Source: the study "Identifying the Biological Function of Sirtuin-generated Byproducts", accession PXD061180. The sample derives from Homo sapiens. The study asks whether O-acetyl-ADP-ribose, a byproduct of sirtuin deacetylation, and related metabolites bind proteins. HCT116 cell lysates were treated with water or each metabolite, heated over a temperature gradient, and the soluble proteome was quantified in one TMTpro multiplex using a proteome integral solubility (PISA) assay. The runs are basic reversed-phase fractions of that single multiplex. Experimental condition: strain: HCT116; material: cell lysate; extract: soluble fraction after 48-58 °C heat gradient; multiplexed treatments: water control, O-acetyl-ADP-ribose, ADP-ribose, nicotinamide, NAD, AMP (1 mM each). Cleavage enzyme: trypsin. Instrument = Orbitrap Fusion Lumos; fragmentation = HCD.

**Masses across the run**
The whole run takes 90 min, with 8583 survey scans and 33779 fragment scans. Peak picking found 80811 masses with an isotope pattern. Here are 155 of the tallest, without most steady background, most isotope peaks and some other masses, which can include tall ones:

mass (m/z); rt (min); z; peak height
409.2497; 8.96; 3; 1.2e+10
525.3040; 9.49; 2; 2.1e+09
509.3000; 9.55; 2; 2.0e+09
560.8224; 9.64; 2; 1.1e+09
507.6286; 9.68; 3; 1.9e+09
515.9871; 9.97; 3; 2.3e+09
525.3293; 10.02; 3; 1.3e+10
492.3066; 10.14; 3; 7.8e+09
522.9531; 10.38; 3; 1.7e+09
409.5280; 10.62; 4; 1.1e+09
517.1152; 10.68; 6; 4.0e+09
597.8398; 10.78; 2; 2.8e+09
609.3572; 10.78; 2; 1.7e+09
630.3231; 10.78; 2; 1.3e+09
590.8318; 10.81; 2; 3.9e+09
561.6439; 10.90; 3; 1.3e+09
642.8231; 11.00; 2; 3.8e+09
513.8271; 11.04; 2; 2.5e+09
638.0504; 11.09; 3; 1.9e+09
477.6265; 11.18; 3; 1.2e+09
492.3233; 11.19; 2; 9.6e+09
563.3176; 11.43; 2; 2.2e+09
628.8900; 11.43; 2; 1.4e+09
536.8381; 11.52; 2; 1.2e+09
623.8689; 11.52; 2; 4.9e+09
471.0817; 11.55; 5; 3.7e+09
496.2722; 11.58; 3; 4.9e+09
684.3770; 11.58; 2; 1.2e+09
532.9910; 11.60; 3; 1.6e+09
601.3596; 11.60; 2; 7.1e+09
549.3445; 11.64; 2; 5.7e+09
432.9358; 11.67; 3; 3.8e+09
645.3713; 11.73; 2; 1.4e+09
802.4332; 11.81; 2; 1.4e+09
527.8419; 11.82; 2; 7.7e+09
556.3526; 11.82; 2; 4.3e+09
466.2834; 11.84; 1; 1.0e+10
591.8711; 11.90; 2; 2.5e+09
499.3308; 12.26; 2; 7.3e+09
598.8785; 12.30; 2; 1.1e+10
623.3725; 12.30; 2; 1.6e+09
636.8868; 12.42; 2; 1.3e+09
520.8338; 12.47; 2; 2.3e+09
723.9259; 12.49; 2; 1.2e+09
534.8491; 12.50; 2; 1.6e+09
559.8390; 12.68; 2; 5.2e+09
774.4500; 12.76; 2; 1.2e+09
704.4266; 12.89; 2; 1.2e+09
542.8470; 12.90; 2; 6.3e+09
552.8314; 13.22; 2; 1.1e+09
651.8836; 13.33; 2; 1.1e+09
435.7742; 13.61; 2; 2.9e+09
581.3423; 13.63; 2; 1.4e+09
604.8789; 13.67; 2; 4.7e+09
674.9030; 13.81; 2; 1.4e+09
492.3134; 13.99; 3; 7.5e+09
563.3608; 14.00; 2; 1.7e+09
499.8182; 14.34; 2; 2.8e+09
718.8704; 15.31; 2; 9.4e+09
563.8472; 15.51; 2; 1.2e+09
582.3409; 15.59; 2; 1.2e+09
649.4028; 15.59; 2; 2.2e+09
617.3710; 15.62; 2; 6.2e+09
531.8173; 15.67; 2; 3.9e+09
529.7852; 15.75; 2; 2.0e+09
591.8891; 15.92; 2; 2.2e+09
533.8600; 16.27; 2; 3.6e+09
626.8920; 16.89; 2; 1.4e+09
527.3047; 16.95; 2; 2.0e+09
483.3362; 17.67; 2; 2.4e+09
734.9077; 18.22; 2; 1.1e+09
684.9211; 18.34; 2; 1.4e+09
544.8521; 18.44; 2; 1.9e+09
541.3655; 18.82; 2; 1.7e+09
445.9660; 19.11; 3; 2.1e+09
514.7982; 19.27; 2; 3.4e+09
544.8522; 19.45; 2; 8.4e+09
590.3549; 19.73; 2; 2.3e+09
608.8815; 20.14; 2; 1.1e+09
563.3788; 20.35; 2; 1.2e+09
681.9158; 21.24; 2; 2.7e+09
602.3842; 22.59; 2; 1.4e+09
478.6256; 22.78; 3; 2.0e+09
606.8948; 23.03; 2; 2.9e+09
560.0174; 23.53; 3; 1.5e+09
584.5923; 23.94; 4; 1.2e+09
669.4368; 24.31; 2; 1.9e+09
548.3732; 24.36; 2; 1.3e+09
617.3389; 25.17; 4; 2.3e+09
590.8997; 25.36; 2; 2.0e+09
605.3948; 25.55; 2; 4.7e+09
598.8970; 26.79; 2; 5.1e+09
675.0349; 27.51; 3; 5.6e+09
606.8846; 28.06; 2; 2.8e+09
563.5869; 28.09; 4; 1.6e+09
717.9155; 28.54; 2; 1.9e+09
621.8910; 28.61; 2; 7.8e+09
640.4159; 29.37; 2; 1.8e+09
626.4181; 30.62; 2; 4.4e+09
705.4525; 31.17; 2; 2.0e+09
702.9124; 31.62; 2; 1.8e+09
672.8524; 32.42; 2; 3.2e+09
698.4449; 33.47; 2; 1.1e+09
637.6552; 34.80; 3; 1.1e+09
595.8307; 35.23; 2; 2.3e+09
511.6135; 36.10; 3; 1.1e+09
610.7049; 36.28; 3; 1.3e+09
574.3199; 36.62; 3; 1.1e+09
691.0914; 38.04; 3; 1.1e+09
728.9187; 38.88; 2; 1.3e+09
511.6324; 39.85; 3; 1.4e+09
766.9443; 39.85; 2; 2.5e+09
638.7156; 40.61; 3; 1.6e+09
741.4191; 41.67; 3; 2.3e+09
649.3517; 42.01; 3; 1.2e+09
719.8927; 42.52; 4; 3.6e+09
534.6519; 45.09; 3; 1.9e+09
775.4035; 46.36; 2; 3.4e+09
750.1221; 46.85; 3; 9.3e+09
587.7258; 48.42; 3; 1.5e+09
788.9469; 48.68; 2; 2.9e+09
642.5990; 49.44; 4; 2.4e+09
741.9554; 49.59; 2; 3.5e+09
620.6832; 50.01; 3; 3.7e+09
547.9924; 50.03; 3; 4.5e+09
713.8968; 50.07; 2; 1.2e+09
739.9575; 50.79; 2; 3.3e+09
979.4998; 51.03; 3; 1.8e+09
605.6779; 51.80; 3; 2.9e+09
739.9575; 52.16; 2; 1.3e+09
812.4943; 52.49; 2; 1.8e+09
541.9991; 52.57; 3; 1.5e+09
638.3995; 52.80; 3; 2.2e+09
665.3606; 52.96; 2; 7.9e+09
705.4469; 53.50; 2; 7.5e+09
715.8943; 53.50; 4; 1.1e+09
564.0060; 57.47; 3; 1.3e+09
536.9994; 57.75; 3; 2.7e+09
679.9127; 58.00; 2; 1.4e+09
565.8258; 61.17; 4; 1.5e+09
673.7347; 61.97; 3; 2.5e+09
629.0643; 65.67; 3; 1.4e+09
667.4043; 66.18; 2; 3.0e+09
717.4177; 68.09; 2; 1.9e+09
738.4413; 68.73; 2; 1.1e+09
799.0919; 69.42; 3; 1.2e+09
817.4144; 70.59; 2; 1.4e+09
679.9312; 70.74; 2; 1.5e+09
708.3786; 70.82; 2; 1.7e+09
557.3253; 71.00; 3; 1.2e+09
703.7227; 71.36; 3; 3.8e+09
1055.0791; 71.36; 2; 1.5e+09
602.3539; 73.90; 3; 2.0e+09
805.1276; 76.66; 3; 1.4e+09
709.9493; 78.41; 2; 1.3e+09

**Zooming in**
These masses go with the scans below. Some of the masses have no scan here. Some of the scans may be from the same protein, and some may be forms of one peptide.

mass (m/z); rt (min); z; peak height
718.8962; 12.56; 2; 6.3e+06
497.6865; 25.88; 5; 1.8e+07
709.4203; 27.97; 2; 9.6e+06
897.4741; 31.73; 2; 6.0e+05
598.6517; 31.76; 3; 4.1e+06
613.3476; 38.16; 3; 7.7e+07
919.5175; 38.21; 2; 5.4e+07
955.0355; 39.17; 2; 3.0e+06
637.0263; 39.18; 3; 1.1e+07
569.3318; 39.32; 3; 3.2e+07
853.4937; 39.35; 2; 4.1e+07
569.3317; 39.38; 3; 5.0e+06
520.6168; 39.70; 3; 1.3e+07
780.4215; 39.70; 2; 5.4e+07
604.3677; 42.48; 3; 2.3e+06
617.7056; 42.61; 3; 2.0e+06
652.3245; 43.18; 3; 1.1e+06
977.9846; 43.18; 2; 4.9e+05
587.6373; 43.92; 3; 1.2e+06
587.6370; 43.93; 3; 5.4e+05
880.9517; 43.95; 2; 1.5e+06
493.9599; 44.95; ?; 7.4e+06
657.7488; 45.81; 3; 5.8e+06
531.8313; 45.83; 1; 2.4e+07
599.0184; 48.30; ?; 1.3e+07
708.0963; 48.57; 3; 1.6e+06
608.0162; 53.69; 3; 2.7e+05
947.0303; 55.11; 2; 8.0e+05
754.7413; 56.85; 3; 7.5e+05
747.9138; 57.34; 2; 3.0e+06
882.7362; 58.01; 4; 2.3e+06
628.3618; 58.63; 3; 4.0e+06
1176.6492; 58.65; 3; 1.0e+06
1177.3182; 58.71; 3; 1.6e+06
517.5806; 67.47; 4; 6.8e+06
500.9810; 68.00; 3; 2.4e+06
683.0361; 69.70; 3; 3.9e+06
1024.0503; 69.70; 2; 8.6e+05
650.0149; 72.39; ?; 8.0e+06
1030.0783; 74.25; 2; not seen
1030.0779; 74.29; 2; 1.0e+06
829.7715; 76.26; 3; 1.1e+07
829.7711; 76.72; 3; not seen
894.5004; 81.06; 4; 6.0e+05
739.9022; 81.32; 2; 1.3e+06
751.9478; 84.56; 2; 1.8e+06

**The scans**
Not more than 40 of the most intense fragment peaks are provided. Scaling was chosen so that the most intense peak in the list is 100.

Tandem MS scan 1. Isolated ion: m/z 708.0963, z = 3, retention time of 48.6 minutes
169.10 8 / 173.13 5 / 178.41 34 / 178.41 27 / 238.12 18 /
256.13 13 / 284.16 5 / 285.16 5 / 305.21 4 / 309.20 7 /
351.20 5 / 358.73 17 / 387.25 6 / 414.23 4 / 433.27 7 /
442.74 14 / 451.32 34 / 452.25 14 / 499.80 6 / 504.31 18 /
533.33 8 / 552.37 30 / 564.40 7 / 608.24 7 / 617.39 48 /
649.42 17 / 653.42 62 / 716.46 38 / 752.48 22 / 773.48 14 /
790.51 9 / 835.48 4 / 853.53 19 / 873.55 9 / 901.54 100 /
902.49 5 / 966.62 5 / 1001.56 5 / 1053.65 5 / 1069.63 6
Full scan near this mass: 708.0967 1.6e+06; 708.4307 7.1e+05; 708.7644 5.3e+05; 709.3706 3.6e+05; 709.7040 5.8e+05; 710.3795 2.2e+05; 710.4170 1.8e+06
Top hit: [TMTpro]-QALVGQPASLTVTTK[TMTpro]
Match probability: 0.99
Other possibilities: n/a
Peak labels:
mz,ion
901.54,b6
653.42,y3
617.39,b3
716.46,b4
451.32,y1
552.37,y2
752.48,y4
853.53,y5
504.31,b2
238.12,internal PAS-18
773.48,b5
256.13,internal PAS
873.55,a6
169.10,internal PA
433.27,b1
1069.63,b8
1053.65,y7
285.16,internal VGQ
966.62,y6
305.21,cleaved tag

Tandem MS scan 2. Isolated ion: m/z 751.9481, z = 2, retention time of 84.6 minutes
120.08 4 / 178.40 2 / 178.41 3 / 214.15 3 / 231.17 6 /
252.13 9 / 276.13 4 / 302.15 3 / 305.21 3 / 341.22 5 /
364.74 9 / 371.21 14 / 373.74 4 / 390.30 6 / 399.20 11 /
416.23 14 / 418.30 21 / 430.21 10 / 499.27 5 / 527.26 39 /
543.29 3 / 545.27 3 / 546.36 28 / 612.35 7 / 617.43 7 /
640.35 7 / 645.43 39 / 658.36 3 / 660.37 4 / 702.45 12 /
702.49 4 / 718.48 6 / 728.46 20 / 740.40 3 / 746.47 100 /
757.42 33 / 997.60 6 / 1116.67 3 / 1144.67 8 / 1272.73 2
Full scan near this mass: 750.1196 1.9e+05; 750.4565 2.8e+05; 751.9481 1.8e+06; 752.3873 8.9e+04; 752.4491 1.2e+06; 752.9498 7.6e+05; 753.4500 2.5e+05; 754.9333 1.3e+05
Top hit: [TMTpro]-IQVTPPGFQLV
Match probability: 0.99
Other possibilities: n/a
Peak labels:
mz,ion
746.47,b4
645.43,b3
527.26,internal PPGFQ
757.42,y7
546.36,b2
418.30,b1
728.46,b4-18
399.20,internal PPGF
430.21,internal PGFQ
252.13,internal PPG
1144.67,b8
617.43,a3
640.35,internal PPGFQL
718.48,a4
390.30,a1
231.17,y2
997.60,b7
341.22,y3-18
120.08,Imm-F
660.37,y6
276.13,internal FQ
302.15,internal PGF
305.21,cleaved tag
1116.67,a8
543.29,internal PGFQL
740.40,y7-17
1272.73,b9

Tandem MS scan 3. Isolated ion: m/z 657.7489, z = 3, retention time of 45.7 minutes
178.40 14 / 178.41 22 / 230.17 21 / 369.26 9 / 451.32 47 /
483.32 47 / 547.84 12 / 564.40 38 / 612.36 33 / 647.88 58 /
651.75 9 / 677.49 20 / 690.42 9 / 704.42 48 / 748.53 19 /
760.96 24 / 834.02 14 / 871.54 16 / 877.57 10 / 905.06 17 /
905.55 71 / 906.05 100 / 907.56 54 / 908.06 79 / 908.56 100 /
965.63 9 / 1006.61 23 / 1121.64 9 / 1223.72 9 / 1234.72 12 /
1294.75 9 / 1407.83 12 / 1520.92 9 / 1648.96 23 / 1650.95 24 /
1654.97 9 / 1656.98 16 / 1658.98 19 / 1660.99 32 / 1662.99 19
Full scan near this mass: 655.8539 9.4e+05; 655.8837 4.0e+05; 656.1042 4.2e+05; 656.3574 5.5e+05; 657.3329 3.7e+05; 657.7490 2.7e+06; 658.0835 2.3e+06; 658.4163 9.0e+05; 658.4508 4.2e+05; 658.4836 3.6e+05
Top hit: [TMTpro]-K[TMTpro]LDEEALLK[TMTpro]
Match probability: 0.99
Other possibilities: n/a
Peak labels:
mz,ion
647.88,b6^2
704.42,b7^2
483.32,b3^2
451.32,y1
564.40,y2
612.36,b5^2
760.96,b8^2
1006.61,y6
677.49,y3
748.53,y4
547.84,b4^2
1407.83,b7
1234.72,y8
877.57,y5
1121.64,y7
651.75,p-18^3
1294.75,b6
965.63,b3
369.26,b1^2
1223.72,b5
1520.92,b8

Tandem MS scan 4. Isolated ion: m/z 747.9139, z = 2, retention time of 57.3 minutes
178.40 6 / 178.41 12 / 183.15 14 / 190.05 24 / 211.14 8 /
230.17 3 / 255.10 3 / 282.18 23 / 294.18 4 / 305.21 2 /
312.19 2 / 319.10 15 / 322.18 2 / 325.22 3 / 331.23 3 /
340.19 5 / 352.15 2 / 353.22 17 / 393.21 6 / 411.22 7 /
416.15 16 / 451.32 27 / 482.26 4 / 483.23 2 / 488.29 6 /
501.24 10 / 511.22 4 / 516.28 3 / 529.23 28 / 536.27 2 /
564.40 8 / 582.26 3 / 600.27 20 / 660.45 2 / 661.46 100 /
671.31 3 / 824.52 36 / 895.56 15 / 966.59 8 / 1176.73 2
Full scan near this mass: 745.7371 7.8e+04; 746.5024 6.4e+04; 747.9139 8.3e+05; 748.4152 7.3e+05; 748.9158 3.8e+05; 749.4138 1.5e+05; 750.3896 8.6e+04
Top hit: [Acetyl]-M[Oxidation]EPLAAYPLK[TMTpro]
Match probability: 0.99
Other possibilities: n/a
Peak labels:
mz,ion
661.46,y3
824.52,y4
529.23,b4
451.32,y1
190.05,b1
282.18,internal PLA
600.27,b5
353.22,internal PLAA
416.15,b3
895.56,y5
319.10,b2
183.15,internal PL-28
501.24,a4
966.59,y6
211.14,internal PL
564.40,y2
411.22,internal EPLA
340.19,internal EPL
511.22,b4-18
255.10,b2-64
516.28,internal PLAAY
582.26,b5-18
671.31,b6
305.21,cleaved tag
1176.73,y8
322.18,internal EPL-18
536.27,b5-64
352.15,b3-64

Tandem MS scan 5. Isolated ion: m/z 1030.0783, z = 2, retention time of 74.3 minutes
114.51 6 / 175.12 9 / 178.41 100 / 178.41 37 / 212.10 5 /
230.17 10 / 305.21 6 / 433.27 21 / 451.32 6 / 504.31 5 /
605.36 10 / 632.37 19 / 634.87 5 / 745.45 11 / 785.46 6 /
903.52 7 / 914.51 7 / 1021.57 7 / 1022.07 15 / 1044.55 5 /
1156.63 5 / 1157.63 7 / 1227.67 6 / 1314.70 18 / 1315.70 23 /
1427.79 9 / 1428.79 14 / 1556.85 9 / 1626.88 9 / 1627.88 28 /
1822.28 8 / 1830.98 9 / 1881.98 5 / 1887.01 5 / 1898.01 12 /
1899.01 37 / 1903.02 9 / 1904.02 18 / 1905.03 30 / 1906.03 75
Top hit: [TMTpro]-QAQISALEEQLQQIR
Match probability: 0.99
Other possibilities: n/a
Peak labels:
mz,ion
1315.70,y11 M+1
433.27,b1
632.37,b3
1314.70,y11
1022.07,p-17^2 M+1
1428.79,y12 M+1
745.45,b4
1626.88,y14
1427.79,y12
175.12,y1
1021.57,p-17^2
914.51,y7
1157.63,y9 M+1
903.52,b6
785.46,y6
305.21,cleaved tag
1227.67,y10
1156.63,y9
504.31,b2

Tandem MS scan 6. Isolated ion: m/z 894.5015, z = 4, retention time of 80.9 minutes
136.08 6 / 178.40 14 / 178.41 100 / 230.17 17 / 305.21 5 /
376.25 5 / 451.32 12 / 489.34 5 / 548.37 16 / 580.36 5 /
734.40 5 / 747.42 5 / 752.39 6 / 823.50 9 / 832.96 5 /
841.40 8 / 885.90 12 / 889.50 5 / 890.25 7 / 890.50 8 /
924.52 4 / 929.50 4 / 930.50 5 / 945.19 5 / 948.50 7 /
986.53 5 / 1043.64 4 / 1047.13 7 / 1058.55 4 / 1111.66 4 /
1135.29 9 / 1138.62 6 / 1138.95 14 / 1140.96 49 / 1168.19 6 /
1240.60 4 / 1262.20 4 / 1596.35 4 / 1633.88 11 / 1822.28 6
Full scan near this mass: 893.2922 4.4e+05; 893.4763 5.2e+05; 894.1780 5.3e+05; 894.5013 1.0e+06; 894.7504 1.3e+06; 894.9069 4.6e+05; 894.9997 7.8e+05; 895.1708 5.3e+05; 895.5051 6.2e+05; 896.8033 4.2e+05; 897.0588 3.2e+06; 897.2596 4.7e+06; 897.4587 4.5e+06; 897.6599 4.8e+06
Top hit: [TMTpro]-ALEESNYELEGK[TMTpro]IK[TMTpro]EWYEK[TMTpro]
Match probability: 0.99
Other possibilities: n/a
Peak labels:
mz,ion
451.32,y1
890.50,p-17^4 M+1
890.25,p-17^4
948.50,b6
1047.13,y9^2
136.08,Imm-Y
1168.19,y11^2
986.53,b12^2
305.21,cleaved tag
489.34,b2
580.36,y2
376.25,b1
747.42,b4
930.50,y4 M+1
1111.66,y10^2
929.50,y4
1240.60,b8
1058.55,y5

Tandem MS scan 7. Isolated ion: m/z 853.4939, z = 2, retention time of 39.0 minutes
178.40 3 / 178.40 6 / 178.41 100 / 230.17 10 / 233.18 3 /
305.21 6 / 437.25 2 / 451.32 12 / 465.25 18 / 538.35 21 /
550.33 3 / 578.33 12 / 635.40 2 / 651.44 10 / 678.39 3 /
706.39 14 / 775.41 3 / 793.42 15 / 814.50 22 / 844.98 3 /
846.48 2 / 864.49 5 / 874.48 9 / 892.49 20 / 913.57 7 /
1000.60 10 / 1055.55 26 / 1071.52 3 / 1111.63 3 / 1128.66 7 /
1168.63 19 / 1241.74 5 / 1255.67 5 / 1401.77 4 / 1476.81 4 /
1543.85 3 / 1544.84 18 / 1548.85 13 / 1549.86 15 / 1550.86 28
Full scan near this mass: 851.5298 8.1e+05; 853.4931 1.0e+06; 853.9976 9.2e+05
Top hit: [TMTpro]-C[Carbamidomethyl]IQSVYISK[TMTpro]
Match probability: 0.99
Other possibilities: n/a
Peak labels:
mz,ion
1055.55,b6
814.50,y4
538.35,y2
892.49,b5
1168.63,b7
465.25,b1
793.42,b4
706.39,b3
451.32,y1
578.33,b2
1000.60,y6
651.44,y3
874.48,b5-18
913.57,y5
1128.66,y7
305.21,cleaved tag
1255.67,b8
1241.74,y8
864.49,a5
844.98,p-17^2
775.41,b4-18
550.33,a2
678.39,a3
1111.63,y7-17
437.25,a1

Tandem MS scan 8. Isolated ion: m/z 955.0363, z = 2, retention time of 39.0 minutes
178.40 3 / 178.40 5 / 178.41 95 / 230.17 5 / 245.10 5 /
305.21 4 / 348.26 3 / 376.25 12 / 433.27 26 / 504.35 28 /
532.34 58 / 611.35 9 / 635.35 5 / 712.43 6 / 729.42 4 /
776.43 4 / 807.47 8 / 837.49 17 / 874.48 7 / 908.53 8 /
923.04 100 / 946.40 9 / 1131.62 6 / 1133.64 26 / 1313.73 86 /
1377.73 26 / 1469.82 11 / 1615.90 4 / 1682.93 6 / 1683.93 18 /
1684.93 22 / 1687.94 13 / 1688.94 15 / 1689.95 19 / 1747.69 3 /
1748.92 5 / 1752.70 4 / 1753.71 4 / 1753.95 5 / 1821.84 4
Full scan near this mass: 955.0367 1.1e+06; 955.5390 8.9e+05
Top hit: [TMTpro]-AGVPM[Oxidation]PQAPAGLAGPVR
Match probability: 0.90
Other possibilities: n/a
Peak labels:
mz,ion
923.04,p-64^2
1313.73,y14-64
532.34,b3
504.35,a3
433.27,b2
1133.64,y12
1377.73,y14
837.49,y9
376.25,b1
1469.82,y16-64
908.53,y10
712.43,b5-64
305.21,cleaved tag
776.43,b5
348.26,a1

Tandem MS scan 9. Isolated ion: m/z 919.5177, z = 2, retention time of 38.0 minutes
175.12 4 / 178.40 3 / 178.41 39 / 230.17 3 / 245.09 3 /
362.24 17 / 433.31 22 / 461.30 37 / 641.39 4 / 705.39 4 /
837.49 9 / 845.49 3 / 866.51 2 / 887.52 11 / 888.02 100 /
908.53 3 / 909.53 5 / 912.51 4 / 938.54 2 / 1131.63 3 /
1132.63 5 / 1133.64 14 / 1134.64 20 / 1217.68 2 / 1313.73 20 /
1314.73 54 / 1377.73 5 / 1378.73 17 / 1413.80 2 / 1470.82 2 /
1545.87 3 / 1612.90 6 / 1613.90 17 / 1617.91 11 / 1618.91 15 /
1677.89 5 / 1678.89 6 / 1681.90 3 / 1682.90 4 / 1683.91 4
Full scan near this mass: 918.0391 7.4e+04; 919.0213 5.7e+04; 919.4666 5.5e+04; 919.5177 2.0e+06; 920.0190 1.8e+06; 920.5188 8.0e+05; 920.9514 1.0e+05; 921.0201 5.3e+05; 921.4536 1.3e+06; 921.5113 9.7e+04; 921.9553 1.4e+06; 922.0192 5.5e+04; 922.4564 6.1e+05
Against scan 8, this peptide measures about 71.04 Da lighter. Shared peaks include scan 8's y9, y10, y12 and y14. Shifted by that mass: scan 8's b2 to 362.24 (b1 here), b3 to 461.30 (b2 here), b5 to 705.39 (b4 here).
Top hit: [TMTpro]-GVPM[Oxidation]PQAPAGLAGPVR
Match probability: 0.85
Other possibilities: n/a
Peak labels:
mz,ion
461.30,b2
433.31,a2
1313.73,y14-64
1134.64,y12 M+1
362.24,b1
1133.64,y12
887.52,p-64^2
837.49,y9
1377.73,y14
641.39,b4-64
175.12,y1
705.39,b4
908.53,y10
866.51,b6-64

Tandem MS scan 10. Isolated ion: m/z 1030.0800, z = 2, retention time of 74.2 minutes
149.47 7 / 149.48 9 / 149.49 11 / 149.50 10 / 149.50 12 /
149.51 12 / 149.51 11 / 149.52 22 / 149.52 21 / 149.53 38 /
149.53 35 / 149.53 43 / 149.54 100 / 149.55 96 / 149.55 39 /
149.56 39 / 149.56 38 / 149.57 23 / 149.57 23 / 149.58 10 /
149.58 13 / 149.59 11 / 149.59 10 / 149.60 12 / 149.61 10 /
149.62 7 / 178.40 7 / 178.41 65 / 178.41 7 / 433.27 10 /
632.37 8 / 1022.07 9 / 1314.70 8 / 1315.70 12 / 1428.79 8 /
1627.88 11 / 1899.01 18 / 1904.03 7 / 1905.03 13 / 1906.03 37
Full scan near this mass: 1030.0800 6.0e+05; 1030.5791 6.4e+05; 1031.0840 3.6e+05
Top hit: [TMTpro]-QAQISALEEQLQQIR
Match probability: 0.40
Other possibilities: [TMTpro]-QYK[TMTpro]QEIEERAR at M+1, probability 0.05
Another sequence also explains some of the peaks.
Peak labels, assuming the first:
mz,ion
1315.70,y11 M+1
433.27,b1
632.37,b3
1314.70,y11

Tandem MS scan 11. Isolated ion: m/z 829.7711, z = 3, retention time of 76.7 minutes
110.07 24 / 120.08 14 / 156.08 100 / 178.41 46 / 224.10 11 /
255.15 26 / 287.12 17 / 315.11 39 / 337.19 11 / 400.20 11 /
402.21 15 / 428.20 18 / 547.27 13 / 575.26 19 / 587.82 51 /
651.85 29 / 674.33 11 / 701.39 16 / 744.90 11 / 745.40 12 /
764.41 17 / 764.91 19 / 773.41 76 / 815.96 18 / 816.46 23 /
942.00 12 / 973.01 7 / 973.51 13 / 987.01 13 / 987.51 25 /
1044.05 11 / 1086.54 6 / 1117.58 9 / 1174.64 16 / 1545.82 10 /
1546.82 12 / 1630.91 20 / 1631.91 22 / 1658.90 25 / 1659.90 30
Top hit: [TMTpro]-GLRDEALDQVSGIPGC[Carbamidomethyl]IFVH
Match probability: 0.99
Other possibilities: n/a
Peak labels:
mz,ion
156.08,y1
773.41,b12^2
587.82,b8^2
315.11,internal PGC[Carbamidomethyl]
1659.90,b13 M+1
651.85,b9^2
255.15,y2
1658.90,b13
987.51,b16^2 M+1
110.07,Imm-H
1631.91,a13 M+1
1630.91,a13
764.91,b12-18^2 M+1
575.26,internal PGC[Carbamidomethyl]IF
428.20,internal IPGC[Carbamidomethyl]
764.41,b12-18^2
701.39,b10^2
1174.64,b8
402.21,y3
120.08,Imm-F
987.01,b16^2
745.40,b11^2 M+1
1546.82,b12 M+1
674.33,internal PGC[Carbamidomethyl]IFV
744.90,b11^2
1545.82,b12
1086.54,y10

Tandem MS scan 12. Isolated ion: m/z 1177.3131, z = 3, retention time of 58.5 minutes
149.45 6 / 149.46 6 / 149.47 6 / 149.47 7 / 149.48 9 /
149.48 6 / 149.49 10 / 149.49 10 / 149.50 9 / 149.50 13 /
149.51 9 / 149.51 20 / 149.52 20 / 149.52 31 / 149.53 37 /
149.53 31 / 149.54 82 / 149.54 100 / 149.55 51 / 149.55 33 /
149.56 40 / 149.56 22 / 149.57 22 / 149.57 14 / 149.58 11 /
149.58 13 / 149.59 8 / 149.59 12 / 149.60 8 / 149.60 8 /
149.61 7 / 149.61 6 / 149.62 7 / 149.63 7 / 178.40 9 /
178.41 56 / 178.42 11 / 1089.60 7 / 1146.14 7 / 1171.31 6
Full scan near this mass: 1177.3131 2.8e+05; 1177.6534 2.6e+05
Top hit: [TMTpro]-RPAC[Carbamidomethyl]TLK[TMTpro]PEC[Carbamidomethyl]VQ[Deamidated]QLLVC[Carbamidomethyl]SQEAK[TMTpro] at M+1
Match probability: 0.30
Other possibilities: [TMTpro]-RPAC[Carbamidomethyl]TLK[TMTpro]PEC[Carbamidomethyl]VQQ[Deamidated]LLVC[Carbamidomethyl]SQEAK[TMTpro] at M+1, probability 0.30
Peak labels, assuming the first:
mz,ion
1089.60,b13^2
1146.14,b14^2
1171.31,p-17^3

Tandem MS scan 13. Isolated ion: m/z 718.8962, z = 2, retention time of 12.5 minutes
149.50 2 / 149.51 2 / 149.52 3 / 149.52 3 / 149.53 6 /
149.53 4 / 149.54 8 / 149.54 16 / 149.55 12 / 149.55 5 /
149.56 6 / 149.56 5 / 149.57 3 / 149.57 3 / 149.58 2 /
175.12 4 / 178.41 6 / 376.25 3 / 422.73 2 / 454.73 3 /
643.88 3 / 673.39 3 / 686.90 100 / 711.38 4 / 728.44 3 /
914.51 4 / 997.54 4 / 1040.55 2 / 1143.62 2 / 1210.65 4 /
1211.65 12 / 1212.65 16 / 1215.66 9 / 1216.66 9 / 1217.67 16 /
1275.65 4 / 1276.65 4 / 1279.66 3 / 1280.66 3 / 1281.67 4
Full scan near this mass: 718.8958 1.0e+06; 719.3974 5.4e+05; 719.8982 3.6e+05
Top hit: [TMTpro]-AM[Oxidation]GEQAVALAR
Match probability: 0.90
Other possibilities: n/a
Peak labels:
mz,ion
686.90,p-64^2
997.54,y10-64
175.12,y1
914.51,y9
376.25,b1
728.44,y7

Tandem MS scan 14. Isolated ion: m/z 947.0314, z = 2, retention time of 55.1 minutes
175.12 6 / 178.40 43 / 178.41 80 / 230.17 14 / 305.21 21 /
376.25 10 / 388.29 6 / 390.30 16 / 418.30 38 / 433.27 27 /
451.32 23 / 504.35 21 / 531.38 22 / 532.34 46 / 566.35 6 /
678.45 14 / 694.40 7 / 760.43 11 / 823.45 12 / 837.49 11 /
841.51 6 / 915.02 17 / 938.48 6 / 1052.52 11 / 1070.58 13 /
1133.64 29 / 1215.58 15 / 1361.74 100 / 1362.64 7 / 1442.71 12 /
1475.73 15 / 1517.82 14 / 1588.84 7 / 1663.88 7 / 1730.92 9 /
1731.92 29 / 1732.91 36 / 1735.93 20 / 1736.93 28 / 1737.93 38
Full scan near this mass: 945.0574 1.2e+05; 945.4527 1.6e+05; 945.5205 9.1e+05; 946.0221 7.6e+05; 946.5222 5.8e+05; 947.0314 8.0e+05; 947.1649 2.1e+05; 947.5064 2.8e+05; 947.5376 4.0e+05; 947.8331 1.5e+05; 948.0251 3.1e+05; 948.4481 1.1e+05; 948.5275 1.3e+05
Against scan 8, the neutral mass is about 16.01 Da lighter. Recurring here: that scan's b1, b2, b3, y9 and y12. Moved by the same mass: that scan's b5 to 760.43, y14 to 1361.74.
Top hit: [TMTpro]-AGVPMPQAPAGLAGPVR
Match probability: 0.55
Other possibilities: n/a
Peak labels:
mz,ion
1361.74,y14
532.34,b3
1133.64,y12
433.27,b2
305.21,cleaved tag
504.35,a3
1517.82,y16
760.43,b5
837.49,y9
376.25,b1
175.12,y1

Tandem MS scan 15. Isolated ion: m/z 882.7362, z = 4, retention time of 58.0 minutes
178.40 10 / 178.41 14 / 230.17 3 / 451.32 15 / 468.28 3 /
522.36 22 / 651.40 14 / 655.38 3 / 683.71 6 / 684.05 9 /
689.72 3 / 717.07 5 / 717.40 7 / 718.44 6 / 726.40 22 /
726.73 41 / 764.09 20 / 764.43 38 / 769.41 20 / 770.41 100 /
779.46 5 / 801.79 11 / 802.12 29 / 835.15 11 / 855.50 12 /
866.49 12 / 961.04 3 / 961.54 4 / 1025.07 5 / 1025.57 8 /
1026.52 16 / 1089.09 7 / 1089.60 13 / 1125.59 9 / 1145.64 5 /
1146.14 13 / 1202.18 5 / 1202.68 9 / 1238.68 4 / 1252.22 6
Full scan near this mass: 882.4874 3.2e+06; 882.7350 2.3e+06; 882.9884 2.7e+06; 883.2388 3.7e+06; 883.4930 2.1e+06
Top hit: [TMTpro]-RPAC[Carbamidomethyl]TLK[TMTpro]PEC[Carbamidomethyl]VQQLLVC[Carbamidomethyl]SQEAK[TMTpro]
Match probability: 0.99
Other possibilities: n/a
Peak labels:
mz,ion
726.73,b13^3 M+1
764.43,b14^3 M+1
802.12,b15^3 M+1
726.40,b13^3
522.36,y2
764.09,b14^3
1026.52,y6
451.32,y1
651.40,y3
1089.60,b13^2 M+1
1146.14,b14^2 M+1
866.49,y5
801.79,b15^3
684.05,b12^3 M+1
1202.68,b15^2 M+1
1125.59,y7
1025.57,b12^2 M+1
1089.09,b13^2
683.71,b12^3
718.44,b7^2
1202.18,b15^2
1025.07,b12^2
1145.64,b14^2
779.46,y4
961.54,b11^2 M+1
1238.68,y8
961.04,b11^2

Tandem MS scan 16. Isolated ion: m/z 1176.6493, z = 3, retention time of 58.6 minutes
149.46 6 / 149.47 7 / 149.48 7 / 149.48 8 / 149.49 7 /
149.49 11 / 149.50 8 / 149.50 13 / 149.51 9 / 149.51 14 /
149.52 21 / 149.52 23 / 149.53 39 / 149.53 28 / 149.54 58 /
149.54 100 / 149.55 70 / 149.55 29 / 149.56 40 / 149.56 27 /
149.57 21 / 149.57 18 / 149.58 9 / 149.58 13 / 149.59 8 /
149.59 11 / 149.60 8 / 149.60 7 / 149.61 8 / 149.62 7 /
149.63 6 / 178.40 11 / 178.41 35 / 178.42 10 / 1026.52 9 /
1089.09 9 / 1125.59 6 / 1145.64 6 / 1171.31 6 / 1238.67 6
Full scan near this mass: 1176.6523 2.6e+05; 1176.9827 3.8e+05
The same neutral mass as scan 15, in a different charge state. Recurring here: that scan's b13^2, b14^2, y6, y7 and y8.
Top hit: [TMTpro]-RPAC[Carbamidomethyl]TLK[TMTpro]PEC[Carbamidomethyl]VQQLLVC[Carbamidomethyl]SQEAK[TMTpro]
Match probability: 0.60
Other possibilities: n/a
Peak labels:
mz,ion
1089.09,b13^2
1026.52,y6
1125.59,y7
1145.64,b14^2
1238.67,y8

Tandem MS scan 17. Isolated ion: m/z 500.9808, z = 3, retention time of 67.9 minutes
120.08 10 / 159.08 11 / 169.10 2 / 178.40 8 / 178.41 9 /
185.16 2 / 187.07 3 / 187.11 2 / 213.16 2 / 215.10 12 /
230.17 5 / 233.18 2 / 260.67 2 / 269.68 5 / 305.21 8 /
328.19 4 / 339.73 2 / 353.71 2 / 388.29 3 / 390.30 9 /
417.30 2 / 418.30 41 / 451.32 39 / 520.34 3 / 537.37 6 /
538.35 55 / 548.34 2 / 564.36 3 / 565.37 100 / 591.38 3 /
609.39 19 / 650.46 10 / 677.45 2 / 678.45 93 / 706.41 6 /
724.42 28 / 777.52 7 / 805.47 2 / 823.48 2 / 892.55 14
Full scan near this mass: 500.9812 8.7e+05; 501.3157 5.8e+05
Top hit: [TMTpro]-IFLVDASK[TMTpro]
Match probability: 0.99
Other possibilities: n/a
Peak labels:
mz,ion
565.37,b2
678.45,b3
538.35,y2
418.30,b1
451.32,y1
724.42,y4
609.39,y3
892.55,b5
215.10,internal VD
159.08,internal AS
650.46,a3
120.08,Imm-F
390.30,a1
305.21,cleaved tag
777.52,b4
706.41,y4-18
537.37,a2
269.68,y2^2
328.19,internal LVD
591.38,y3-18
520.34,y2-18
187.07,internal DA
185.16,internal LV-28
823.48,y5
260.67,y2-18^2
187.11,internal VD-28
353.71,y4-18^2
213.16,internal LV
805.47,y5-18

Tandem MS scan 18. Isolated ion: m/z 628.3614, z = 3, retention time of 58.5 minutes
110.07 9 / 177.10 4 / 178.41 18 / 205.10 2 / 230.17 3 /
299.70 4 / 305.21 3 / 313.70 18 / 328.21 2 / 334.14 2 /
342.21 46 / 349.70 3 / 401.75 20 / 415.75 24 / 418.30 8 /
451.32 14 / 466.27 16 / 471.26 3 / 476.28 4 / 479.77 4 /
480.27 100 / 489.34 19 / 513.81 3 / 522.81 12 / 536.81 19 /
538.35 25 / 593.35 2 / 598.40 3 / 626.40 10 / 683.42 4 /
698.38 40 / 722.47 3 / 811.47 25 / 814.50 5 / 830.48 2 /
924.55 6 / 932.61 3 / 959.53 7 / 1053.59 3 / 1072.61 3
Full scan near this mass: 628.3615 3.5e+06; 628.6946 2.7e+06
Top hit: [TMTpro]-LAHGFEILC[Carbamidomethyl]SK[TMTpro]
Match probability: 0.99
Other possibilities: n/a
Peak labels:
mz,ion
480.27,b6^2
342.21,b4^2
698.38,y3
538.35,y2
811.47,y4
415.75,b5^2
536.81,b7^2
489.34,b2
313.70,b3^2
451.32,y1
626.40,b3
110.07,Imm-H
418.30,b1
959.53,b6
924.55,y5
177.10,internal GF-28
683.42,b4
1053.59,y6
471.26,b6-18^2
349.70,y3^2
305.21,cleaved tag
1072.61,b7
598.40,a3
593.35,b8^2
830.48,b5
334.14,internal GFE
205.10,internal GF

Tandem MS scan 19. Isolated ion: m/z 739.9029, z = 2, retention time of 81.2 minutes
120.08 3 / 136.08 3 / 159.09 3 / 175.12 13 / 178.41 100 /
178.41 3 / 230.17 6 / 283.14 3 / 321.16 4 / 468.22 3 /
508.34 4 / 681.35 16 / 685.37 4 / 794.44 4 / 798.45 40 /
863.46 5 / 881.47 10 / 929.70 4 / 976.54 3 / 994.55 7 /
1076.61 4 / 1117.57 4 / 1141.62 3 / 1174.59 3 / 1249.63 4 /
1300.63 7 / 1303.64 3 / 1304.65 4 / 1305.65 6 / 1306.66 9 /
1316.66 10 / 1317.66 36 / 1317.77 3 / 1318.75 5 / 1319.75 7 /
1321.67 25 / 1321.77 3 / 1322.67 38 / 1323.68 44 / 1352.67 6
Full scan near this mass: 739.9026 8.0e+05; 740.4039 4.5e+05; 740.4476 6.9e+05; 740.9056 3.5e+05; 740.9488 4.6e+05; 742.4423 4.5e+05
Top hit: [TMTpro]-GGFDISLFYR
Match probability: 0.99
Other possibilities: n/a
Peak labels:
mz,ion
798.45,y6
681.35,b4
175.12,y1
881.47,b6
994.55,b7
863.46,b6-18
794.44,b5
1117.57,y9
321.16,y2-17
685.37,y5
468.22,y3-17
120.08,Imm-F
1141.62,b8
136.08,Imm-Y
976.54,b7-18

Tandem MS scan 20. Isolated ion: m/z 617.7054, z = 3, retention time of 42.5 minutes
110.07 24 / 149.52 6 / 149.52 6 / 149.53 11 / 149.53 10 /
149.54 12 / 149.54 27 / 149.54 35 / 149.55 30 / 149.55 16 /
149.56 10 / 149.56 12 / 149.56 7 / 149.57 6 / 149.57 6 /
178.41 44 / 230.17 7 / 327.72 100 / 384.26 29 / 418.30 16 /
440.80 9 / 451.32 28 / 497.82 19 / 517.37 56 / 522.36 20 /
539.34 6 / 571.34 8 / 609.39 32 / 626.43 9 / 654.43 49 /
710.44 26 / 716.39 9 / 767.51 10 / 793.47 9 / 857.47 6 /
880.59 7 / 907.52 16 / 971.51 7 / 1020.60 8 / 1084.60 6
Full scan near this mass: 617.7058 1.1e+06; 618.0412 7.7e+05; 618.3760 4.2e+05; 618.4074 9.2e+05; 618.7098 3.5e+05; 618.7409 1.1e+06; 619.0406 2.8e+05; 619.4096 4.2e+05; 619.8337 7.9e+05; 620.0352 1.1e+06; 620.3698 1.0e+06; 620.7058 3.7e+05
Top hit: [TMTpro]-IVHILNM[Oxidation]TSAK[TMTpro]
Match probability: 0.99
Other possibilities: n/a
Peak labels:
mz,ion
327.72,b3^2
517.37,b2
654.43,b3
609.39,y3
384.26,b4^2
451.32,y1
710.44,y4
110.07,Imm-H
522.36,y2
497.82,b6^2
418.30,b1
907.52,y6-64
767.51,b4
440.80,b5^2
793.47,y5-64
626.43,a3
1020.60,y7-64
571.34,b7^2
971.51,y6
880.59,b5
1084.60,y7
857.47,y5

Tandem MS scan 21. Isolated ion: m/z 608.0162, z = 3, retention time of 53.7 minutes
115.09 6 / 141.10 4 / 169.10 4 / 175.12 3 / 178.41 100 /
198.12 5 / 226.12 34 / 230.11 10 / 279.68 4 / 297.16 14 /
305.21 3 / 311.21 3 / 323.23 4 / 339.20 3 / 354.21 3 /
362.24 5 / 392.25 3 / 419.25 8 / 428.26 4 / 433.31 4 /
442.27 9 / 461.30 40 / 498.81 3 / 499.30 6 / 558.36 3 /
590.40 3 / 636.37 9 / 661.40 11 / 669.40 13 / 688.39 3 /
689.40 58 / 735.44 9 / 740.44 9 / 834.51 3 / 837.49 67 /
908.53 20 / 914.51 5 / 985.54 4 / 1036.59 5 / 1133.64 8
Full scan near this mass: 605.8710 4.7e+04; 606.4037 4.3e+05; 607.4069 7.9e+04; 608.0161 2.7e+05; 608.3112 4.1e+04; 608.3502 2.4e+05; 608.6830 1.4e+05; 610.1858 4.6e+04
Against scan 9, this peptide measures about 15.99 Da lighter. Shared peaks include scan 9's b1, b2, y1, y9, y10 and y12. Moved by the same mass: that scan's b4 to 689.40.
Top hit: [TMTpro]-GVPMPQAPAGLAGPVR
Match probability: 0.99
Other possibilities: n/a
Peak labels:
mz,ion
837.49,y9
689.40,b4
461.30,b2
226.12,internal PQ
908.53,y10
297.16,internal PQA
669.40,y7
661.40,a4
740.44,y8
1133.64,y12
419.25,y9^2
499.30,y5
1036.59,y11
362.24,b1
198.12,internal PQ-28
914.51,b6
141.10,internal AP-28
169.10,internal AP
428.26,y4
433.31,a2
985.54,b7
558.36,b3
175.12,y1
339.20,internal PAGL
354.21,y3-17
305.21,cleaved tag

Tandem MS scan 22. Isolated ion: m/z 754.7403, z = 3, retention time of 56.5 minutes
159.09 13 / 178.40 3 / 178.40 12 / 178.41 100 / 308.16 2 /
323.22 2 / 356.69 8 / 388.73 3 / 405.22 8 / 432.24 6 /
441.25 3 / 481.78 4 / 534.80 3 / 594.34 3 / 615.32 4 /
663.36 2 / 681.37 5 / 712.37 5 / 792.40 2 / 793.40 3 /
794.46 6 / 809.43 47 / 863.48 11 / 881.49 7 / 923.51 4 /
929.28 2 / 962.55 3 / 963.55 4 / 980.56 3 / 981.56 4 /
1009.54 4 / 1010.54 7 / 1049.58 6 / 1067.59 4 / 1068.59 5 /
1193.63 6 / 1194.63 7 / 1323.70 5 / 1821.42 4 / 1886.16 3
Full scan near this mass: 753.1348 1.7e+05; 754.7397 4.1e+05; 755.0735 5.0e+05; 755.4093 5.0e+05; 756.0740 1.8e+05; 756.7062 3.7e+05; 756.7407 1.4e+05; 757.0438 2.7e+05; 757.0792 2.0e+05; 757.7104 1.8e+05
Top hit: [TMTpro]-STTSLSVSWSIPPPQQSR
Match probability: 0.99
Other possibilities: n/a
Peak labels:
mz,ion
809.43,y7
159.09,Imm-W
863.48,b6-18
405.22,y7^2
356.69,y6^2
881.49,b6
1049.58,b8-18
794.46,b5
1068.59,b8 M+1
712.37,y6
681.37,b4
615.32,y5
1067.59,b8
1009.54,y9
963.55,b7-18 M+1
962.55,b7-18
980.56,b7
594.34,b3
663.36,b4-18
792.40,y7-17
308.16,y5^2

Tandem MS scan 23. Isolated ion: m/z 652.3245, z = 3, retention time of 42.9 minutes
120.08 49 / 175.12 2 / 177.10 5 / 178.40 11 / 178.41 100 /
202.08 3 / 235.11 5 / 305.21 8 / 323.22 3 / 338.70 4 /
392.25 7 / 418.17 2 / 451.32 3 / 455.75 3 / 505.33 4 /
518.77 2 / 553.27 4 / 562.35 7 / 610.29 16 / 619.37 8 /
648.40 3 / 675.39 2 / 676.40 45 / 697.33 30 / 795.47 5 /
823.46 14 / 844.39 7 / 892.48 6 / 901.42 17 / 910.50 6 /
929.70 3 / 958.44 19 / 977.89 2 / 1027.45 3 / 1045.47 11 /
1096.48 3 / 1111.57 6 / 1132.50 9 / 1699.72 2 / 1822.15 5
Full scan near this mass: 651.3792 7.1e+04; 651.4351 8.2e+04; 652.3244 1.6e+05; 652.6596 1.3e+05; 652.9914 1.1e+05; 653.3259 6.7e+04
Top hit: [TMTpro]-SLGGGFSSGGFSGGSFSR
Match probability: 0.99
Other possibilities: n/a
Peak labels:
mz,ion
120.08,Imm-F
676.40,b5
697.33,y7
958.44,y10
901.42,y9
610.29,y6
823.46,b6
1045.47,y11
1132.50,y12
305.21,cleaved tag
619.37,b4
562.35,b3
844.39,y8
392.25,b1
892.48,b7-18
910.50,b7
1111.57,b10
795.47,a6
235.11,internal FS
553.27,y5
505.33,b2
1027.45,y11-18
202.08,internal SGG
648.40,a5
175.12,y1

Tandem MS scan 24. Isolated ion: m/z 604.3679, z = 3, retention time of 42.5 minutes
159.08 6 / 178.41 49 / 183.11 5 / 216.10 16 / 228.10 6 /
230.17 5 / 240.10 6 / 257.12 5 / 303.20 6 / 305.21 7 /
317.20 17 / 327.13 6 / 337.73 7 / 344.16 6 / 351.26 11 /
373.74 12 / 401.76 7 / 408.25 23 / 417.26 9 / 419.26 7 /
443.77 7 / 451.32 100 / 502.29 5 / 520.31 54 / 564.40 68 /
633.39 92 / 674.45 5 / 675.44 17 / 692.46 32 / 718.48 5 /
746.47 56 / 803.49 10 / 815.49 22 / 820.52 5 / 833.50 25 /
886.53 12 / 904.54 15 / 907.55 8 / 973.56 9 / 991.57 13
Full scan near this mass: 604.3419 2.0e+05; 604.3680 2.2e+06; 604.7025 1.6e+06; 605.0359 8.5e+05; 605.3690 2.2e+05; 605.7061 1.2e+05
Top hit: [TMTpro]-NTLISASQQLK[TMTpro]
Match probability: 0.99
Other possibilities: n/a
Peak labels:
mz,ion
451.32,y1
633.39,b3
564.40,y2
746.47,b4
520.31,b2
692.46,y3
833.50,b5
815.49,b5-18
675.44,y3-17
216.10,internal SQ
904.54,b6
991.57,b7
886.53,b6-18
803.49,y4-17
973.56,b7-18
907.55,y5
305.21,cleaved tag
419.26,b1
159.08,internal SA
344.16,internal SQQ
502.29,b2-18
257.12,internal QQ
820.52,y4
718.48,a4
674.45,y3-18

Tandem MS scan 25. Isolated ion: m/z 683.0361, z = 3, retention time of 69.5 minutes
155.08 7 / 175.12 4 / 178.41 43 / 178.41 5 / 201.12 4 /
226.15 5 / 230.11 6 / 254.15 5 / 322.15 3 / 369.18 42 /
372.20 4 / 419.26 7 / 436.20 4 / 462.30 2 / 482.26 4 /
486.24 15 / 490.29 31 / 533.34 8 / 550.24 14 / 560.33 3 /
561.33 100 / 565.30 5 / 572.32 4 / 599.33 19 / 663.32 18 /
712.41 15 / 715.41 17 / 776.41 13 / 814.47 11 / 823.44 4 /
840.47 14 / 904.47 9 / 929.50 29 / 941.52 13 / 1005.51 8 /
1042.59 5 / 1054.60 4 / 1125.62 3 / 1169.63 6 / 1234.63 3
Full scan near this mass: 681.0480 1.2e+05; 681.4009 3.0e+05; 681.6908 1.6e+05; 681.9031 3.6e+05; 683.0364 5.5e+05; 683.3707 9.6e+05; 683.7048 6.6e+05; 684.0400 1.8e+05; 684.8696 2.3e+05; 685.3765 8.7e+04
Top hit: [TMTpro]-NAAPGVDLTQLLNNM[Oxidation]R
Match probability: 0.99
Other possibilities: n/a
Peak labels:
mz,ion
561.33,b3
369.18,internal PGVD
490.29,b2
929.50,b7
599.33,y5-64
663.32,y5
715.41,b5
712.41,y6-64
486.24,y4-64
840.47,y7-64
550.24,y4
941.52,y8-64
776.41,y6
814.47,b6
904.47,y7
533.34,a3
1005.51,y8
155.08,internal PG
419.26,b1
230.11,internal TQ
1169.63,y10-64
1042.59,b8
254.15,internal PGV
482.26,internal PGVDL
175.12,y1
1054.60,y9-64
436.20,y3
372.20,y3-64
1125.62,b9-18
322.15,y2
462.30,a2

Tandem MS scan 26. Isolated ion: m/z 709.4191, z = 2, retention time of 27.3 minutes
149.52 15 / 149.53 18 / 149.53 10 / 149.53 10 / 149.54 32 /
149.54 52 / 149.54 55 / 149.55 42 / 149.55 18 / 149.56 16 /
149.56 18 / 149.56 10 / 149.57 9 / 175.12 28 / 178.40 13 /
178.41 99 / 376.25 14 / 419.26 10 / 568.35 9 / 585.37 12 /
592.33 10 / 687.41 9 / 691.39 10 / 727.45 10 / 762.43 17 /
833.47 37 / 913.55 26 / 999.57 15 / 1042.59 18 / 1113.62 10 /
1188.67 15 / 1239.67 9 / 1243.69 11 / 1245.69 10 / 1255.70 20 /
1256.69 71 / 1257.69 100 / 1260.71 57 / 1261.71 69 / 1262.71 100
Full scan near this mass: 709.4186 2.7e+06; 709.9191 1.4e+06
Top hit: [TMTpro]-AESVAAPITVR
Match probability: 0.99
Other possibilities: n/a
Peak labels:
mz,ion
833.47,b6
175.12,y1
913.55,y9
1042.59,y10
762.43,b5
376.25,b1
585.37,y5
691.39,b4
727.45,y7
592.33,b3
568.35,y5-17

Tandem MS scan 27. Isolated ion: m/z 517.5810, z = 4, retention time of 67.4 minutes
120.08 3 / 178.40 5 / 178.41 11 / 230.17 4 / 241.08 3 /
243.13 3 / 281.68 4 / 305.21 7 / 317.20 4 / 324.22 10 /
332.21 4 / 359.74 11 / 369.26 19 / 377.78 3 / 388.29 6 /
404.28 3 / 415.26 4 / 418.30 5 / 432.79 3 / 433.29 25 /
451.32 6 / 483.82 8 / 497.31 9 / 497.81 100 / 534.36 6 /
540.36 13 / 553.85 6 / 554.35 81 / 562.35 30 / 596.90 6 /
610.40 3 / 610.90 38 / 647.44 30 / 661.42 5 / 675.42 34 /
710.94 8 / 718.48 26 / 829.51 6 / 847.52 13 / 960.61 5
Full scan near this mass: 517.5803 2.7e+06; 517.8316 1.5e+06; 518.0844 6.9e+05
Top hit: [TMTpro]-K[TMTpro]QELLEALT[Dehydrated]K[TMTpro]
Match probability: 0.90
Other possibilities: n/a
Peak labels:
mz,ion
497.81,b3^2
554.35,b4^2
610.90,b5^2
675.42,b6^2
647.44,y3
718.48,y4
433.29,b2^2
369.26,b1^2
847.52,y5
359.74,y4^2
324.22,y3^2
710.94,b7^2
305.21,cleaved tag
829.51,y5-18
534.36,y2
451.32,y1
960.61,y6
415.26,y5-18^2
243.13,internal EL

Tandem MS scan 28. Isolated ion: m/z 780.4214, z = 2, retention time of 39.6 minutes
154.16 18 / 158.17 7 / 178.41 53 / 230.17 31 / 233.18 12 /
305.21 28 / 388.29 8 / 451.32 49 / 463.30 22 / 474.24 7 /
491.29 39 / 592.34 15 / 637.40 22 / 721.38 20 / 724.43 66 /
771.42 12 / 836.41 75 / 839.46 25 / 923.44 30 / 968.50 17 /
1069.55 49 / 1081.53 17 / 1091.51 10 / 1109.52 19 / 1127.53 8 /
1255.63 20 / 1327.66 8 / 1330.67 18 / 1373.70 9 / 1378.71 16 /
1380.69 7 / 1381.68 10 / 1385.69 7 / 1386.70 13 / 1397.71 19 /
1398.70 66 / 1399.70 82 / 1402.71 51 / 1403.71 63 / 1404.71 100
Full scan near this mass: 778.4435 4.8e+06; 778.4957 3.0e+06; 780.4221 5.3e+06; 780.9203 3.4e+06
Top hit: [TMTpro]-WTEDSWK[TMTpro]
Match probability: 0.99
Other possibilities: n/a
Peak labels:
mz,ion
836.41,b4
724.43,y3
451.32,y1
1069.55,y6
491.29,b1
923.44,b5
305.21,cleaved tag
839.46,y4
463.30,a1
637.40,y2
721.38,b3
1109.52,b6
1081.53,a6
968.50,y5
592.34,b2
771.42,p-18^2
1091.51,b6-18

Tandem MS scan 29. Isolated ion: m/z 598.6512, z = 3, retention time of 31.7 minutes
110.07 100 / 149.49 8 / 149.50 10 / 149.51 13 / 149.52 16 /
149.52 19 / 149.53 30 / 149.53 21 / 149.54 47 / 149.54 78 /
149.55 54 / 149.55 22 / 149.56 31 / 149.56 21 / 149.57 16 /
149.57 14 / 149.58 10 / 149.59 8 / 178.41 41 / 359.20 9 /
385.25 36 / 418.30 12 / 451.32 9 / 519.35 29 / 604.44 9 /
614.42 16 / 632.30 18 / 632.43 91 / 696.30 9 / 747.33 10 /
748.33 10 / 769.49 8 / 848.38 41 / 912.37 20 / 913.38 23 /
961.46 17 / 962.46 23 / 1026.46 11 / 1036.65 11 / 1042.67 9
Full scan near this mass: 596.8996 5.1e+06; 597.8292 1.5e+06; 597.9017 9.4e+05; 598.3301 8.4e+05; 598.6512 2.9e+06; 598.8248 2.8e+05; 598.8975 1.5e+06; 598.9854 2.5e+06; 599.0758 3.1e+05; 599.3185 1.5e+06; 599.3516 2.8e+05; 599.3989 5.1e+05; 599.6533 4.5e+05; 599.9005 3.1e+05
Top hit: [TMTpro]-ITLHITDASDM[Oxidation]TR
Match probability: 0.99
Other possibilities: n/a
Peak labels:
mz,ion
110.07,Imm-H
632.43,b3
848.38,y8-64
385.25,b4^2
519.35,b2
913.38,y8 M+1
912.37,y8
632.30,y6-64
961.46,y9-64
614.42,b3-18
418.30,b1
747.33,y7-64
359.20,y3-64
604.44,a3
696.30,y6
769.49,b4

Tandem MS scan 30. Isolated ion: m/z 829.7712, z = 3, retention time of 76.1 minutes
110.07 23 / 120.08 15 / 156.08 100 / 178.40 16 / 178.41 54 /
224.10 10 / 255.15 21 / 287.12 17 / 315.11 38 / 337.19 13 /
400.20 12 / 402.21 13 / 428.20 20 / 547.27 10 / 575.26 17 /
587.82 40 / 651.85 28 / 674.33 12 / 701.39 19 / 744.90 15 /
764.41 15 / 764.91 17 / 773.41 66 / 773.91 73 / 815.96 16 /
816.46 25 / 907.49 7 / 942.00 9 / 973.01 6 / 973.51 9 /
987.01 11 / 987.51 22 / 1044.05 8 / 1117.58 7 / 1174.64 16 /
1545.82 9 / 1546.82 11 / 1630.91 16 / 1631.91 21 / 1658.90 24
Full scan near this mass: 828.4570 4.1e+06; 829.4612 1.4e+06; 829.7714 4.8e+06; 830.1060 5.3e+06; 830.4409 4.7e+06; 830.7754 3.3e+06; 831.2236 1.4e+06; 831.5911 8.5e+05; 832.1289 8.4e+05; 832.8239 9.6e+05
Same precursor as scan 11. Shared peaks include that scan's b11^2, b12, b12^2, b13, b16^2, y1, y2 and y3.
Top hit: [TMTpro]-GLRDEALDQVSGIPGC[Carbamidomethyl]IFVH
Match probability: 0.99
Other possibilities: n/a
Peak labels:
mz,ion
156.08,y1
773.91,b12^2 M+1
773.41,b12^2
587.82,b8^2
315.11,internal PGC[Carbamidomethyl]
651.85,b9^2
1658.90,b13
110.07,Imm-H
987.51,b16^2 M+1
255.15,y2
1631.91,a13 M+1
428.20,internal IPGC[Carbamidomethyl]
701.39,b10^2
575.26,internal PGC[Carbamidomethyl]IF
764.91,b12-18^2 M+1
1630.91,a13
1174.64,b8
764.41,b12-18^2
120.08,Imm-F
744.90,b11^2
402.21,y3
674.33,internal PGC[Carbamidomethyl]IFV
987.01,b16^2
1546.82,b12 M+1
1545.82,b12

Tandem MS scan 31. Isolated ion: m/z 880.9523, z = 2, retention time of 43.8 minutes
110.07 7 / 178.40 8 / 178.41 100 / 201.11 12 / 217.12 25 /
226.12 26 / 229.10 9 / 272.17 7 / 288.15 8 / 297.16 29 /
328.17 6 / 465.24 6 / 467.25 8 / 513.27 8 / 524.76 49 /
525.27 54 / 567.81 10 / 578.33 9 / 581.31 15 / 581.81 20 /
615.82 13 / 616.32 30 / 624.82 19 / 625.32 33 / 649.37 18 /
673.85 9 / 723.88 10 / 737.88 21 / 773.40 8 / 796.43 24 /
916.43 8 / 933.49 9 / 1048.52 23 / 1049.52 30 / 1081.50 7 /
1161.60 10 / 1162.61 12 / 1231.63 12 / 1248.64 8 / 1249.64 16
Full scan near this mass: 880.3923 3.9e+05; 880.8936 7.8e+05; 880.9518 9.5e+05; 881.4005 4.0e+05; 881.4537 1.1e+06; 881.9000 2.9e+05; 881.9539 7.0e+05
Top hit: [TMTpro]-C[Carbamidomethyl]LAFHDISPQAPT
Match probability: 0.99
Other possibilities: n/a
Peak labels:
mz,ion
525.27,b6^2 M+1
524.76,b6^2
297.16,internal PQA
217.12,y2
796.43,b4
1048.52,b6
581.81,b7^2 M+1
624.82,b8^2
649.37,b3
581.31,b7^2
615.82,b8-18^2
1162.61,b7 M+1
1161.60,b7
933.49,b5
578.33,b2
288.15,y3
1248.64,b8
513.27,y5
110.07,Imm-H
465.24,b1

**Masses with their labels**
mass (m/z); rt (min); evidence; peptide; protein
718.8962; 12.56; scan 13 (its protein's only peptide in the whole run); [TMTpro]-AM[Oxidation]GEQAVALAR; PCCA (rests on one peptide)
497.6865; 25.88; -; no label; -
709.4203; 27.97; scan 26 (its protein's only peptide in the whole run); [TMTpro]-AESVAAPITVR; USP47 (rests on one peptide)
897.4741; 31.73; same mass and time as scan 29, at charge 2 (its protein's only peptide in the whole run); [TMTpro]-ITLHITDASDM[Oxidation]TR; ZPR1 (rests on one peptide)
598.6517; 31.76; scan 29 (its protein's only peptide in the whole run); [TMTpro]-ITLHITDASDM[Oxidation]TR; ZPR1 (rests on one peptide)
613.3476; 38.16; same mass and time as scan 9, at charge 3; [TMTpro]-GVPM[Oxidation]PQAPAGLAGPVR; SNRPB
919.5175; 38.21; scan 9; [TMTpro]-GVPM[Oxidation]PQAPAGLAGPVR; SNRPB
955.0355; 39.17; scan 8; [TMTpro]-AGVPM[Oxidation]PQAPAGLAGPVR; SNRPB
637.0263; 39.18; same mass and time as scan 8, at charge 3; [TMTpro]-AGVPM[Oxidation]PQAPAGLAGPVR; SNRPB
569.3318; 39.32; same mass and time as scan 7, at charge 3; [TMTpro]-C[Carbamidomethyl]IQSVYISK[TMTpro]; XRCC6
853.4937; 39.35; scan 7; [TMTpro]-C[Carbamidomethyl]IQSVYISK[TMTpro]; XRCC6
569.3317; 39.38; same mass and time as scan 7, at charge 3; [TMTpro]-C[Carbamidomethyl]IQSVYISK[TMTpro]; XRCC6
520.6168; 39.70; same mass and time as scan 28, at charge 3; [TMTpro]-WTEDSWK[TMTpro]; PARN
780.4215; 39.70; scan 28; [TMTpro]-WTEDSWK[TMTpro]; PARN
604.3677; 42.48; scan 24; [TMTpro]-NTLISASQQLK[TMTpro]; CHUK
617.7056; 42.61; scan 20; [TMTpro]-IVHILNM[Oxidation]TSAK[TMTpro]; CHUK
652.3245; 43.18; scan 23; [TMTpro]-SLGGGFSSGGFSGGSFSR; KRT10 (or a close relative), a contaminant
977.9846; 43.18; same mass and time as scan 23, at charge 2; [TMTpro]-SLGGGFSSGGFSGGSFSR; KRT10 (or a close relative), a contaminant
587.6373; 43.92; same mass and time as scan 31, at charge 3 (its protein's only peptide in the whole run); [TMTpro]-C[Carbamidomethyl]LAFHDISPQAPT; HINT1 (rests on one peptide)
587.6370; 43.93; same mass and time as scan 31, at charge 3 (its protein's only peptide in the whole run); [TMTpro]-C[Carbamidomethyl]LAFHDISPQAPT; HINT1 (rests on one peptide)
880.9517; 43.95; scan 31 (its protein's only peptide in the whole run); [TMTpro]-C[Carbamidomethyl]LAFHDISPQAPT; HINT1 (rests on one peptide)
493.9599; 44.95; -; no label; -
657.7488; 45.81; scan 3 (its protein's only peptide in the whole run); [TMTpro]-K[TMTpro]LDEEALLK[TMTpro]; SART1 (rests on one peptide)
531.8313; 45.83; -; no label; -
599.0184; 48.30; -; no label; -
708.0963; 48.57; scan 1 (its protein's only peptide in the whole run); [TMTpro]-QALVGQPASLTVTTK[TMTpro]; TRIM3 (rests on one peptide)
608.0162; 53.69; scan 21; [TMTpro]-GVPMPQAPAGLAGPVR; SNRPB
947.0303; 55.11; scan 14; [TMTpro]-AGVPMPQAPAGLAGPVR (uncertain); SNRPB, if the peptide is right
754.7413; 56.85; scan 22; [TMTpro]-STTSLSVSWSIPPPQQSR; EPHA2
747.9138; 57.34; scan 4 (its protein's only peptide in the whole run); [Acetyl]-M[Oxidation]EPLAAYPLK[TMTpro]; GPX8 (rests on one peptide)
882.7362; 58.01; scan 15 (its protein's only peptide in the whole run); [TMTpro]-RPAC[Carbamidomethyl]TLK[TMTpro]PEC[Carbamidomethyl]VQQLLVC[Carbamidomethyl]SQEAK[TMTpro]; CDA (rests on one peptide)
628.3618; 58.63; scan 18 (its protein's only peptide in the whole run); [TMTpro]-LAHGFEILC[Carbamidomethyl]SK[TMTpro]; ECD (rests on one peptide)
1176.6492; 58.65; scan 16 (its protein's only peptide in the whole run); [TMTpro]-RPAC[Carbamidomethyl]TLK[TMTpro]PEC[Carbamidomethyl]VQQLLVC[Carbamidomethyl]SQEAK[TMTpro] (uncertain); CDA, if the peptide is right (rests on one peptide)
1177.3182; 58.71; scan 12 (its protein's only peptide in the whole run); [TMTpro]-RPAC[Carbamidomethyl]TLK[TMTpro]PEC[Carbamidomethyl]VQ[Deamidated]QLLVC[Carbamidomethyl]SQEAK[TMTpro] at M+1 (only a guess); CDA, if the peptide is right (rests on one peptide)
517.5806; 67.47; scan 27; [TMTpro]-K[TMTpro]QELLEALT[Dehydrated]K[TMTpro]; XRCC6
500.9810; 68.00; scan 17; [TMTpro]-IFLVDASK[TMTpro]; XRCC6
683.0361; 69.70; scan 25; [TMTpro]-NAAPGVDLTQLLNNM[Oxidation]R; KRT10 (or a close relative), a contaminant
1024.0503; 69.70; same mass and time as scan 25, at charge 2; [TMTpro]-NAAPGVDLTQLLNNM[Oxidation]R; KRT10 (or a close relative), a contaminant
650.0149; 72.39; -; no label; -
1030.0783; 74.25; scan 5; [TMTpro]-QAQISALEEQLQQIR; KRT10 (or a close relative), a contaminant
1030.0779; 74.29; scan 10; [TMTpro]-QAQISALEEQLQQIR (only a guess); KRT10 (or a close relative), a contaminant, if the peptide is right
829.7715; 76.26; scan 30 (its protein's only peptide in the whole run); [TMTpro]-GLRDEALDQVSGIPGC[Carbamidomethyl]IFVH; MYG1 (rests on one peptide)
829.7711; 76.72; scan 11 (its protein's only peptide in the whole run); [TMTpro]-GLRDEALDQVSGIPGC[Carbamidomethyl]IFVH; MYG1 (rests on one peptide)
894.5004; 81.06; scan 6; [TMTpro]-ALEESNYELEGK[TMTpro]IK[TMTpro]EWYEK[TMTpro]; KRT10 (or a close relative), a contaminant
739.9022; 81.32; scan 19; [TMTpro]-GGFDISLFYR; XRCC6
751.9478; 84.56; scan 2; [TMTpro]-IQVTPPGFQLV; XRCC6

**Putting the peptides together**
- Scans 2, 7, 17, 19 and 27: 5 peptides of X-ray repair cross-complementing protein 6 (XRCC6, P12956). These scans cover residues 39-46, 66-74, 209-218, 425-435 and 596-605 of its 609 residues.
- Scans 5, 6, 23 and 25: 4 peptides of Keratin, type I cytoskeletal 10 (KRT10, P13645), a common contaminant. These scans cover residues 42-59, 166-184, 307-322 and 408-422 of its 584 residues. Scan 10 may belong here too.
- Scans 8, 9 and 21: 2 peptides of Small nuclear ribonucleoprotein-associated proteins B and B' (SNRPB, P14678). These scans cover residues 116-132 of its 240 residues. Scan 14 may belong here too.
- Scans 20 and 24: 2 peptides of Inhibitor of nuclear factor kappa-B kinase subunit alpha (CHUK, O15111). These scans cover residues 312-322 and 467-477 of its 745 residues.